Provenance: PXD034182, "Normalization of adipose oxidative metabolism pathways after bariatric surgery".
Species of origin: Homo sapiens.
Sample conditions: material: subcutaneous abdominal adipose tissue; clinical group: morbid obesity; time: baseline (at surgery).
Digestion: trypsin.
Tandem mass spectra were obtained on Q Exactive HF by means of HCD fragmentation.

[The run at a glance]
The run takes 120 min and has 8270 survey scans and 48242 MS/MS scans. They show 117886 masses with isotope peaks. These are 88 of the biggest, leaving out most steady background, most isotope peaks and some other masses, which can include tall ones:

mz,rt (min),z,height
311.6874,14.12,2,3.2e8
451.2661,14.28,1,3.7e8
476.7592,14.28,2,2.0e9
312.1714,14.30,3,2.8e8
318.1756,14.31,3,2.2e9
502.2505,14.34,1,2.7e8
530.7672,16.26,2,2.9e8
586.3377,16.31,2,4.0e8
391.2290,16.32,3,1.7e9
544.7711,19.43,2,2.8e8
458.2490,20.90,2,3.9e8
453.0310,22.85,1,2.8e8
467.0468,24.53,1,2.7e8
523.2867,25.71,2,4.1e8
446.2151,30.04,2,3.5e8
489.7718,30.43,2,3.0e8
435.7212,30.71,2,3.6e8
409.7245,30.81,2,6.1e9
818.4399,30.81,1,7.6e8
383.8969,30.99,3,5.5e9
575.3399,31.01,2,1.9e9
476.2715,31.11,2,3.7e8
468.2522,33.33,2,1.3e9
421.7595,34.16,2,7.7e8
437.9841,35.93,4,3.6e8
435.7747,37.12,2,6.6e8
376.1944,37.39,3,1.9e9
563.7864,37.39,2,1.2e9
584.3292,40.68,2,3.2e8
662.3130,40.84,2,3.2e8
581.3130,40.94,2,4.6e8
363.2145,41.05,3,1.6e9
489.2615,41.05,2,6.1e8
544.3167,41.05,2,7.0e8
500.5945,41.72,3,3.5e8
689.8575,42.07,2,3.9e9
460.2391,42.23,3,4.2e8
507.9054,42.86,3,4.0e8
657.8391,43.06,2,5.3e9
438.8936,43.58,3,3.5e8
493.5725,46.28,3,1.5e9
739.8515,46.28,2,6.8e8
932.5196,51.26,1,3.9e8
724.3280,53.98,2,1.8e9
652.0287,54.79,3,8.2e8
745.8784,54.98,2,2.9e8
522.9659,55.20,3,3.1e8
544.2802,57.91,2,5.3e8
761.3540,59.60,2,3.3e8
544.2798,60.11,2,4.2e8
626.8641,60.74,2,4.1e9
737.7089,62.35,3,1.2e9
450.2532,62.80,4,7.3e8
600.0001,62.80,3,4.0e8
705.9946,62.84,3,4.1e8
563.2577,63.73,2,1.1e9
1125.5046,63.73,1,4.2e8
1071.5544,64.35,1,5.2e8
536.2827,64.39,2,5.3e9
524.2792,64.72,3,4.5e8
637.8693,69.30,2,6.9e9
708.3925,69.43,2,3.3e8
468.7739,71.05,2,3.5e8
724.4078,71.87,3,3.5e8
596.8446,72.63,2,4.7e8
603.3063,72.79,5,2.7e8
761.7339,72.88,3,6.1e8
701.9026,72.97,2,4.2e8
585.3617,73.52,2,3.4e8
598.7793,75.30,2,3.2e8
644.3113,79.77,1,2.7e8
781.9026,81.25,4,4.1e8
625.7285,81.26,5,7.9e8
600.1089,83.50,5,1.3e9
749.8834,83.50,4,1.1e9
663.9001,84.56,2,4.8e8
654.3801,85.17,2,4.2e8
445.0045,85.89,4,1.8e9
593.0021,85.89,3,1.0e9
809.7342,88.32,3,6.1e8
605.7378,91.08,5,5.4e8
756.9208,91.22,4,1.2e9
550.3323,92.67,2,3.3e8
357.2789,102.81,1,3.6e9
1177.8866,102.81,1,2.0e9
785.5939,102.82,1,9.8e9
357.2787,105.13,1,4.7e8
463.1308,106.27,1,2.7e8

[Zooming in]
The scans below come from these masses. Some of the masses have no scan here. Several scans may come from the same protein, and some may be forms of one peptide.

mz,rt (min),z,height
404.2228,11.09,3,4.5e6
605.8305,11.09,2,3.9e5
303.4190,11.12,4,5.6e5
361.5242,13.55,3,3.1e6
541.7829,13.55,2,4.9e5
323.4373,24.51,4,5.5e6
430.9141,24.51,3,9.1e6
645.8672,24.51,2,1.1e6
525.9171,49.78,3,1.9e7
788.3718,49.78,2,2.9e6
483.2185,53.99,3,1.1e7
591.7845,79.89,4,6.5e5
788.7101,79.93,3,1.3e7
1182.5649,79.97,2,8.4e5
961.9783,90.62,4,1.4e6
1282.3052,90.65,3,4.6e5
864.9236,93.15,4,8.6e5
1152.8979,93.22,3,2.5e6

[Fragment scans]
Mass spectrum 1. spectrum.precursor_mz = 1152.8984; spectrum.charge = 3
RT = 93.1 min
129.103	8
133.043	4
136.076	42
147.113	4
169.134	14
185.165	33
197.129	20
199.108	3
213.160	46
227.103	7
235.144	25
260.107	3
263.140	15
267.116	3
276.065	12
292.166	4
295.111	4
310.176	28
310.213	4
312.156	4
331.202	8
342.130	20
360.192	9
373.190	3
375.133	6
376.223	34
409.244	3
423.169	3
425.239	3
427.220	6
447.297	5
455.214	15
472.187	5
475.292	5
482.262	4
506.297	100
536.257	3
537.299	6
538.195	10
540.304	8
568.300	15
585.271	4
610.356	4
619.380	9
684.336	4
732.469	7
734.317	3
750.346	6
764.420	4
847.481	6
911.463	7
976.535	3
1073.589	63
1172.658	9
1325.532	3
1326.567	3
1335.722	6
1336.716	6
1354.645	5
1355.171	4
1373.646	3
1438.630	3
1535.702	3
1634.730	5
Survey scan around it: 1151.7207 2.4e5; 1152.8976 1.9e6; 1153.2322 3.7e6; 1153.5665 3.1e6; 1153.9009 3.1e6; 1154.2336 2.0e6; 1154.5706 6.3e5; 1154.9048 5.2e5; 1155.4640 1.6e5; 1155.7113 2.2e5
Best candidate: LVYVC[Carbamidomethyl]DPVLGDKWDGEGSMYVPEDLLPVYK 0.99
Source protein: Pyridoxal kinase (PDXK, O00764)
Assigned peaks: y1-H2O 129.103 | imm C(cam) 133.043 | imm Y 136.076 | y1 147.113 | int(PV-CO) 169.134 | a2 185.165 | int(PV) 197.129 | int(PE-CO) 199.108 | b2 213.160 | int(PE) 227.103 | int(VY-CO) 235.144 | int(VC[Carbamidomethyl]) 260.107 | int(VY) 263.140 | int(MY-CO) 267.116 | int(C[Carbamidomethyl]D) 276.065 | y2-H2O 292.166 | int(MY) 295.111 | y2 310.176 | int(PVL) 310.213 | int(DPV) 312.156 | int(PED) 342.130 | int(YVP) 360.192 | int(VC[Carbamidomethyl]D) 375.133 | b3 376.223 | y3 409.244 | int(YVC[Carbamidomethyl]) 423.169 | int(DPVL) 425.239 | a4 447.297 | int(PEDL) 455.214 | int(VC[Carbamidomethyl]DP) 472.187 | b4 475.292 | int(PVLGD) 482.262 | y4 506.297 | y9++ 537.299 | int(YVC[Carbamidomethyl]D) 538.195 | int(PEDLL) 568.300 | int(PVLGDK) 610.356 | y5 619.380 | y6 732.469 | b6 750.346 | y8 976.535 | y9 1073.589 | y10 1172.658 | y11 1335.722 | y11 M+1 1336.716

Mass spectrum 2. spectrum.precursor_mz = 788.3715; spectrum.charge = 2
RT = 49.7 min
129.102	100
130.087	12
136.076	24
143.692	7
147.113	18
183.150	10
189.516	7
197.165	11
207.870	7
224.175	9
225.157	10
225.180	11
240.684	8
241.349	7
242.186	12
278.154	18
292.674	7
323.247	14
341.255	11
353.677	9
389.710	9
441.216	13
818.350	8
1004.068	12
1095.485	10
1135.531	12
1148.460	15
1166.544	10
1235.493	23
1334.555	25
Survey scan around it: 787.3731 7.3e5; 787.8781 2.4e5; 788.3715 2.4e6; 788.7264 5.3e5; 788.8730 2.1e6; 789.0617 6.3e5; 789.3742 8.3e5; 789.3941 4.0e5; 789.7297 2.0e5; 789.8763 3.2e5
Best candidate: KLVSSENFDDYMK 0.99
Source protein: Fatty acid-binding protein, adipocyte (FABP4, P15090) (or a close relative)
Assigned peaks: y1-H2O 129.102 | y1-NH3 130.087 | imm Y 136.076 | y1 147.113 | b2-H2O 224.175 | b2-NH3 225.157 | b2 242.186 | y2 278.154 | b3-H2O 323.247 | b3 341.255 | y3 441.216 | y6 818.350 | b10 1135.531 | y9 1148.460 | y10 1235.493 | y11 1334.555

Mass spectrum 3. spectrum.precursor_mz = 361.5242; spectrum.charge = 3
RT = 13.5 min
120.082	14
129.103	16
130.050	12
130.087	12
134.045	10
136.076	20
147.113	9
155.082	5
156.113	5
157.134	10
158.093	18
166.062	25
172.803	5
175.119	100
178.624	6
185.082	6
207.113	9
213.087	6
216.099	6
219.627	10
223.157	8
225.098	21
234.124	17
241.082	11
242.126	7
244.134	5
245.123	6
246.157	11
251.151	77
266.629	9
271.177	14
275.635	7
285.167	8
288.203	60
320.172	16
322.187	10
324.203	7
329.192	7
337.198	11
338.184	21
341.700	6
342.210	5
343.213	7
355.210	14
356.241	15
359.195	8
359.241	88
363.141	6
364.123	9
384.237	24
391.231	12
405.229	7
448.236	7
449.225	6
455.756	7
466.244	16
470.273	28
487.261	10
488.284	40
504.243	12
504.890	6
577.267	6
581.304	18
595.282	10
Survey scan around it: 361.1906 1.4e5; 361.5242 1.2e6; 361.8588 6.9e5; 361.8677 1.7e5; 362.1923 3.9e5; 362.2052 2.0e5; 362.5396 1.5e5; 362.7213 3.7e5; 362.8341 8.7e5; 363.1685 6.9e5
Best candidate: IHSQEEALR 0.99
Source protein: Pyridoxal kinase (PDXK, O00764)
Assigned peaks: y1-NH3 158.093 | y1 175.119 | int(SQ) 216.099 | a2 223.157 | int(HS) 225.098 | b2 251.151 | y2-NH3 271.177 | y2 288.203 | b3-H2O 320.172 | b3 338.184 | y3-NH3 342.210 | y3 359.241 | b4-H2O 448.236 | b4 466.244 | y4-H2O 470.273 | y4 488.284 | b5 595.282

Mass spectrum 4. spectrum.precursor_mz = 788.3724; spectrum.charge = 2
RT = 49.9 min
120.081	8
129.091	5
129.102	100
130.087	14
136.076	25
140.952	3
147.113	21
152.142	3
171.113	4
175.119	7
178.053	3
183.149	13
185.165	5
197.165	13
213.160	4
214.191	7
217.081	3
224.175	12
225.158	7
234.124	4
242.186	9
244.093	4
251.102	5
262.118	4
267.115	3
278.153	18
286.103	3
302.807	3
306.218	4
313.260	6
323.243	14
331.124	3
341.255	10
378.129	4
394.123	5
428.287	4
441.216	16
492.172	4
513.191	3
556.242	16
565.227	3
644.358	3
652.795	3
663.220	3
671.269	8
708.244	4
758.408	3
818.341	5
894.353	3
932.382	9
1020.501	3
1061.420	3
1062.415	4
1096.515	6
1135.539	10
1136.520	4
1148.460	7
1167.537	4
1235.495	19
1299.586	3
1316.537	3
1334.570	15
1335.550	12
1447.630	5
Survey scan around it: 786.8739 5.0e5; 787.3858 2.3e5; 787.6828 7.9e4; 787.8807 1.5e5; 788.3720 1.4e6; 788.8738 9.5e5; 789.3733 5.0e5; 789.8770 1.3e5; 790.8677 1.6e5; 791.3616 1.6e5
Same precursor as scan 2 and at about the same time. The peaks in common include that scan's b10, y1, y2, y3, y6, y9, y10 and y11.
Best candidate: KLVSSENFDDYMK 0.99
Source protein: Fatty acid-binding protein, adipocyte (FABP4, P15090) (or a close relative)
Assigned peaks: imm F 120.081 | y1-H2O 129.102 | y1-NH3 130.087 | imm Y 136.076 | y1 147.113 | int(LV-CO) 185.165 | int(LV) 213.160 | a2 214.191 | int(SE) 217.081 | b2-H2O 224.175 | b2-NH3 225.158 | int(NF-CO) 234.124 | b2 242.186 | int(EN) 244.093 | int(NF) 262.118 | y2 278.153 | a3 313.260 | b3-H2O 323.243 | int(SEN) 331.124 | b3 341.255 | int(FDD) 378.129 | int(DDY) 394.123 | b4 428.287 | y3 441.216 | int(NFDD) 492.172 | y4 556.242 | b6 644.358 | y5 671.269 | b7 758.408 | y6 818.341 | y7 932.382 | b9 1020.501 | y8 1061.420 | y8 M+1 1062.415 | b10 1135.539 | y9 1148.460 | y10 1235.495 | y11-H2O 1316.537 | y11 1334.570 | y12 1447.630

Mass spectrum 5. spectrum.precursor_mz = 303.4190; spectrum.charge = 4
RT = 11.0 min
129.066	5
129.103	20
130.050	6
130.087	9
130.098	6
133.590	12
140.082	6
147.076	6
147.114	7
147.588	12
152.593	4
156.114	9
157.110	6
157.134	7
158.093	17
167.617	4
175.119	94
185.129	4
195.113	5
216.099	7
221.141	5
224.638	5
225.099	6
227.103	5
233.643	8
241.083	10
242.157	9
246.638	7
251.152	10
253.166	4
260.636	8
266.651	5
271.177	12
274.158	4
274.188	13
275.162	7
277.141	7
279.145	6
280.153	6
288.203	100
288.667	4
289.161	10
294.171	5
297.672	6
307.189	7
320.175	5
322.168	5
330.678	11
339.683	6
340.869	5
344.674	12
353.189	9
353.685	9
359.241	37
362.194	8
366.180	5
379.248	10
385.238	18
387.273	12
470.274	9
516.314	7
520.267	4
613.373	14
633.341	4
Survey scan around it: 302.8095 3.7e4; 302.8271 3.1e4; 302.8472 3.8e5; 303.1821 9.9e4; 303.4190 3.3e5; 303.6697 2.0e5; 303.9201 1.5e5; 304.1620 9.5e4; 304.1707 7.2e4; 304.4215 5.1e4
Relative to scan 3, the neutral mass is about 128.10 Da heavier. Recurring here: that scan's y1, y2 and y3. Shifted by that mass: that scan's b2 to 379.248 (b3 here).
Best candidate: KIHSQEEALR 0.99
Source protein: Pyridoxal kinase (PDXK, O00764)
Assigned peaks: y1-H2O 157.110 | int(AL-CO) 157.134 | y1-NH3 158.093 | y1 175.119 | int(AL) 185.129 | int(SQ) 216.099 | b4-H2O++ 224.638 | int(HS) 225.099 | b4++ 233.643 | int(IH) 251.152 | y2-NH3 271.177 | y2 288.203 | b5-H2O++ 288.667 | b5-NH3++ 289.161 | b5++ 297.672 | b6-H2O++ 353.189 | y3 359.241 | b6++ 362.194 | b3 379.248 | y4-H2O 470.274

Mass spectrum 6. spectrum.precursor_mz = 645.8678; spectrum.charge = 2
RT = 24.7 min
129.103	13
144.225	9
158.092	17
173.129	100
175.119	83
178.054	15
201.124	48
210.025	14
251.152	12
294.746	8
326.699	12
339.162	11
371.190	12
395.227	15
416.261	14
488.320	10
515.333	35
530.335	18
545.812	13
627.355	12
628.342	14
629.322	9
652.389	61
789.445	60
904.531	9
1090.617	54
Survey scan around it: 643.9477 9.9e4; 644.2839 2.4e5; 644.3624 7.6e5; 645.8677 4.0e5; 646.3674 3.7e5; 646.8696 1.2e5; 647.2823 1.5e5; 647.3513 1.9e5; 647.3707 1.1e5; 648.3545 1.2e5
Best candidate: TVSTLHHVLQR 0.99
Source protein: Pyridoxal kinase (PDXK, O00764)
Assigned peaks: y1-NH3 158.092 | a2 173.129 | y1 175.119 | b2 201.124 | int(LH) 251.152 | y5++ 326.699 | b4-H2O 371.190 | y6++ 395.227 | y3 416.261 | y4 515.333 | y9++ 545.812 | y5 652.389 | y6 789.445 | y9 1090.617

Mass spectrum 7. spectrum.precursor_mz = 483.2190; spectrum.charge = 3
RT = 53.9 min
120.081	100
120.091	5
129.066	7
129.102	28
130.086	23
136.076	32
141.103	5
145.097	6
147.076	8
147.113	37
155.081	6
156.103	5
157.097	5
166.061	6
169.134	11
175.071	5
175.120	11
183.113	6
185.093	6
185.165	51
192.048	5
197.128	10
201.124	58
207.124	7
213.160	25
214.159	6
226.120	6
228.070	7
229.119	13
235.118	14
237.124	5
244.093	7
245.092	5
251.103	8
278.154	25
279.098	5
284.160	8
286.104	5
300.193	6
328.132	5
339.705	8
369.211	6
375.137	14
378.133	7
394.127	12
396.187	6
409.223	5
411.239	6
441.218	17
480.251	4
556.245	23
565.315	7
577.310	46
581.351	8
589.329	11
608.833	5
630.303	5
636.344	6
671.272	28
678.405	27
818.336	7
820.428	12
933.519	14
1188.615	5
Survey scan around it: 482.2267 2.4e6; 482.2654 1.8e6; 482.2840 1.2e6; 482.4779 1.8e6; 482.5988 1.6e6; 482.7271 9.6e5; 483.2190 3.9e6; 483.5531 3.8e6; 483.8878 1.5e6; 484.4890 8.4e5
Against scan 2, this peptide measures about 128.09 Da lighter. Shared peaks include that scan's y1, y2, y3 and y6. Shifted by that mass: that scan's b3 to 213.160 (b2 here).
Best candidate: LVSSENFDDYMK 0.99
Source protein: Fatty acid-binding protein, adipocyte (FABP4, P15090) (or a close relative)
Assigned peaks: imm F 120.081 | y1-H2O 129.102 | y1-NH3 130.086 | imm Y 136.076 | int(SS-CO) 147.076 | y1 147.113 | int(SS) 175.071 | a2 185.165 | b2 213.160 | int(EN) 244.093 | int(DY-CO) 251.103 | y2 278.154 | int(DY) 279.098 | b3 300.193 | b4-H2O 369.211 | int(FDD) 378.133 | int(DDY) 394.127 | y3 441.218 | y4 556.245 | y5 671.272 | y6 818.336

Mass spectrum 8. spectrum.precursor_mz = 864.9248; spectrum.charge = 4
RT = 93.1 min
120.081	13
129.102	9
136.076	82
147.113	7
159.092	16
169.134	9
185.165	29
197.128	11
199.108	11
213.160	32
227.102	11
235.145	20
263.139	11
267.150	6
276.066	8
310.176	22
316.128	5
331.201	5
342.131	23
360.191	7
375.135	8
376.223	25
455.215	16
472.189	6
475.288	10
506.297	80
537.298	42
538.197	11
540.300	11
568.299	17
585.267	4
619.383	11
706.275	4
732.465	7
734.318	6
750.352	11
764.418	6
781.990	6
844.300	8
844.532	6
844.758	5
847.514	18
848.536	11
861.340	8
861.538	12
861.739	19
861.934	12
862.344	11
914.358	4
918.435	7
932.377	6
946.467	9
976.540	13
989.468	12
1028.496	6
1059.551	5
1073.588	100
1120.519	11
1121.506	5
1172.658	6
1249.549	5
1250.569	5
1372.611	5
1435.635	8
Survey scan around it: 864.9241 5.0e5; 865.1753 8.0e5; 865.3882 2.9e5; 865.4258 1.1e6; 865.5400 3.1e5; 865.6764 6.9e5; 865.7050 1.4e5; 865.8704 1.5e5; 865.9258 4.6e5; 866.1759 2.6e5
Same neutral mass as scan 1, at another charge and at about the same time. Recurring here: scan 1's y2, y4, y5, y6, y8, y9, y9++ and y10.
Best candidate: LVYVC[Carbamidomethyl]DPVLGDKWDGEGSMYVPEDLLPVYK 0.90
Source protein: Pyridoxal kinase (PDXK, O00764)
Assigned peaks: y1-H2O 129.102 | imm Y 136.076 | y1 147.113 | imm W 159.092 | int(PV-CO) 169.134 | a2 185.165 | int(PV) 197.128 | int(PE-CO) 199.108 | b2 213.160 | int(PE) 227.102 | int(VY-CO) 235.145 | int(VY) 263.139 | int(C[Carbamidomethyl]D) 276.066 | y2 310.176 | int(PED) 342.131 | int(YVP) 360.191 | int(VC[Carbamidomethyl]D) 375.135 | b3 376.223 | int(PEDL) 455.215 | int(VC[Carbamidomethyl]DP) 472.189 | b4 475.288 | y4 506.297 | y9++ 537.298 | int(YVC[Carbamidomethyl]D) 538.197 | int(PEDLL) 568.299 | y5 619.383 | y6 732.465 | b6 750.352 | b8 946.467 | y8 976.540 | b9 1059.551 | y9 1073.588 | y10 1172.658
Probably mixed in: FFWEMAEEEGWIR [z=2] - y7 918.435 | y8 989.468 | y10 1249.549 | y11 1435.635

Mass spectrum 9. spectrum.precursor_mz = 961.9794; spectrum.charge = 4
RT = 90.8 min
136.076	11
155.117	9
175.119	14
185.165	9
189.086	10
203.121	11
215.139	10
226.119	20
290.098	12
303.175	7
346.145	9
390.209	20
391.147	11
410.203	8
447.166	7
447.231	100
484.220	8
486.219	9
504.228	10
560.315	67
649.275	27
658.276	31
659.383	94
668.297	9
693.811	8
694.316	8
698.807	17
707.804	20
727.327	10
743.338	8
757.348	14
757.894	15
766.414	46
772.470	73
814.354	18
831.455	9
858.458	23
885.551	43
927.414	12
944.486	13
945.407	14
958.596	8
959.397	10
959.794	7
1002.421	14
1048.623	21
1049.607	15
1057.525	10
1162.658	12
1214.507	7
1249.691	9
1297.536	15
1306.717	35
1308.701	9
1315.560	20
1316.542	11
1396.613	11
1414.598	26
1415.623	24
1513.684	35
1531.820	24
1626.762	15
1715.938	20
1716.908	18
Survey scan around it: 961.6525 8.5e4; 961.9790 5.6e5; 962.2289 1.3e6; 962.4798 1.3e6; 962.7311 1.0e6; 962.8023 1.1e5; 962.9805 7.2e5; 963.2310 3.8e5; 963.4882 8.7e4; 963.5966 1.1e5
Best candidate: VMDMLHSMGPDTVVITSSDLPSPQGSNYLIVLGSQR 0.99
Source protein: Pyridoxal kinase (PDXK, O00764)
Assigned peaks: imm Y 136.076 | y1 175.119 | int(TS) 189.086 | a2 203.121 | int(IT) 215.139 | int(PQ) 226.119 | int(SSD) 290.098 | y2 303.175 | b3 346.145 | y3 390.209 | int(TSSD) 391.147 | int(PSPQ) 410.203 | y4 447.231 | y5 560.315 | b12-H2O++ 649.275 | b12++ 658.276 | y6 659.383 | b13-H2O++ 698.807 | b13++ 707.804 | b6 727.327 | b14++ 757.348 | y14-NH3++ 757.894 | y14++ 766.414 | y7 772.470 | b7 814.354 | y16++ 858.458 | y8 885.551 | b8 945.407 | b9 1002.421 | y9 1048.623 | y10 1162.658 | b11 1214.507 | y11 1249.691 | b12-H2O 1297.536 | y12 1306.717 | b12 1315.560 | b13-H2O 1396.613 | b13 1414.598 | b14 1513.684 | y14 1531.820 | b15 1626.762

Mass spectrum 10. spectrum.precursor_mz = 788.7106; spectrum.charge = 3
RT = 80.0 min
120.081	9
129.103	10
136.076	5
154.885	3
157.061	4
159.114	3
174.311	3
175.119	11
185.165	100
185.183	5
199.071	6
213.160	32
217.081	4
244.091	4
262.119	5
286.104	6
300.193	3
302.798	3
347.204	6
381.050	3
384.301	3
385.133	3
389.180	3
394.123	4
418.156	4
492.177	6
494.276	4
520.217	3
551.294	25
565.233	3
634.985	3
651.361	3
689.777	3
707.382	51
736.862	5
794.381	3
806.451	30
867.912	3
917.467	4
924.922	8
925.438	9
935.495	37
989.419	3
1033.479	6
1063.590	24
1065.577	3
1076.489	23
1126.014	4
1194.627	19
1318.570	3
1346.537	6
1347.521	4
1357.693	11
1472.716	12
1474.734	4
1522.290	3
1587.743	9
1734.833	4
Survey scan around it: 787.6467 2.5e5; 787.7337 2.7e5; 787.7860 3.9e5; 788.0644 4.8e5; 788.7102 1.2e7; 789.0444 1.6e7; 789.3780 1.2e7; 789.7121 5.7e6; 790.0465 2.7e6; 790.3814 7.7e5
Relative to scan 7, the neutral mass is about 916.47 Da heavier. Recurring here: scan 7's b2 and b3. Shifted by that mass: that scan's y1 to 1063.590 (y10 here), y2 to 1194.627 (y11 here), y3 to 1357.693 (y12 here), y4 to 1472.716 (y13 here), y5 to 1587.743 (y14 here).
Best candidate: LVSSENFDDYMKEVGVGFATR 0.99
Source protein: Fatty acid-binding protein, adipocyte (FABP4, P15090)
Assigned peaks: imm F 120.081 | imm Y 136.076 | y1 175.119 | a2 185.165 | int(SE-H2O) 199.071 | b2 213.160 | int(SE) 217.081 | int(EN) 244.091 | int(NF) 262.119 | b3 300.193 | y3 347.204 | int(DDY) 394.123 | int(SSEN) 418.156 | y4 494.276 | y5 551.294 | y7 707.382 | y13++ 736.862 | y14++ 794.381 | y8 806.451 | y15++ 867.912 | y16++ 924.922 | y9 935.495 | b9-H2O 989.419 | y10 1063.590 | y19++ 1076.489 | y20++ 1126.014 | y11 1194.627 | y12 1357.693 | y13 1472.716 | y14 1587.743 | y15 1734.833

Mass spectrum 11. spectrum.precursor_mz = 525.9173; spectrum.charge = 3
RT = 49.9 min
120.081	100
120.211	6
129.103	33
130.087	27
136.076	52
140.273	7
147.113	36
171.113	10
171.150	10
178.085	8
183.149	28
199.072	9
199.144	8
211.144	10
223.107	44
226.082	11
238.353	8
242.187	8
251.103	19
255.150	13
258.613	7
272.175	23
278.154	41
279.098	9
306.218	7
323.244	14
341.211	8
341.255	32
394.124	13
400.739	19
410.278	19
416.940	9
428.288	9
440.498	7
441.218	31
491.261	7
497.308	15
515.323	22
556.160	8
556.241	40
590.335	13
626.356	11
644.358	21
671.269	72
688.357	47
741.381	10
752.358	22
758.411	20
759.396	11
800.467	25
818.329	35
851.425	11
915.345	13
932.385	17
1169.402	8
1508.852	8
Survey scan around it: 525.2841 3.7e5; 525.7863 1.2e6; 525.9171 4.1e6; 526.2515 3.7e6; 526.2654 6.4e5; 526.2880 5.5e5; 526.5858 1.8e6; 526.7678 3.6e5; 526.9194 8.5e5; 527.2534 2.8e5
The same neutral mass as scan 4, in a different charge state and at about the same time. Shared peaks include that scan's b6, b7, y1, y2, y3, y4, y5 and y7.
Best candidate: KLVSSENFDDYMK 0.99
Source protein: Fatty acid-binding protein, adipocyte (FABP4, P15090) (or a close relative)
Assigned peaks: imm F 120.081 | y1-H2O 129.103 | y1-NH3 130.087 | imm Y 136.076 | y1 147.113 | b2 242.187 | int(DY-CO) 251.103 | y2 278.154 | int(DY) 279.098 | b3-H2O 323.244 | b3 341.255 | int(DDY) 394.124 | b4-H2O 410.278 | b4 428.288 | y3 441.218 | b5-H2O 497.308 | b5 515.323 | y4 556.241 | b6-H2O 626.356 | b6 644.358 | y5 671.269 | b7-NH3 741.381 | b7 758.411 | y7 932.385

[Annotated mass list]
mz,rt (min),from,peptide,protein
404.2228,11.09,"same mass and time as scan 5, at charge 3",KIHSQEEALR,PDXK
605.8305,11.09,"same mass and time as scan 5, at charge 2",KIHSQEEALR,PDXK
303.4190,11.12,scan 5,KIHSQEEALR,PDXK
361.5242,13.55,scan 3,IHSQEEALR,PDXK
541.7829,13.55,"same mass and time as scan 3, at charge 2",IHSQEEALR,PDXK
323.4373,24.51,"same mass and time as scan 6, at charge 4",TVSTLHHVLQR,PDXK
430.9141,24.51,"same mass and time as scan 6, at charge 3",TVSTLHHVLQR,PDXK
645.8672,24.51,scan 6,TVSTLHHVLQR,PDXK
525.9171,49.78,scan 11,KLVSSENFDDYMK,FABP4 (or a close relative)
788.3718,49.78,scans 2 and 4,KLVSSENFDDYMK,FABP4 (or a close relative)
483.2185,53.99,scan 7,LVSSENFDDYMK,FABP4 (or a close relative)
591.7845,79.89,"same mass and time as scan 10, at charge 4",LVSSENFDDYMKEVGVGFATR,FABP4
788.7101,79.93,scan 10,LVSSENFDDYMKEVGVGFATR,FABP4
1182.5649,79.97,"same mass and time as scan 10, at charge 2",LVSSENFDDYMKEVGVGFATR,FABP4
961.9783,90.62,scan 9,VMDMLHSMGPDTVVITSSDLPSPQGSNYLIVLGSQR,PDXK
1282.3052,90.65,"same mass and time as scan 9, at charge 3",VMDMLHSMGPDTVVITSSDLPSPQGSNYLIVLGSQR,PDXK
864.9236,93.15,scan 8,LVYVC[Carbamidomethyl]DPVLGDKWDGEGSMYVPEDLLPVYK,PDXK
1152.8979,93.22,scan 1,LVYVC[Carbamidomethyl]DPVLGDKWDGEGSMYVPEDLLPVYK,PDXK

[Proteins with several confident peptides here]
- Scans 1, 3, 5, 6, 8 and 9: 5 peptides of Pyridoxal kinase (PDXK, O00764). These scans cover residues 108-137, 161-206 and 259-269 of its 312 residues.
- Scans 2, 4, 7, 10 and 11: 3 peptides of Fatty acid-binding protein, adipocyte (FABP4, P15090). These scans cover residues 10-31 of its 132 residues. 2 of the peptides could also come from a close relative.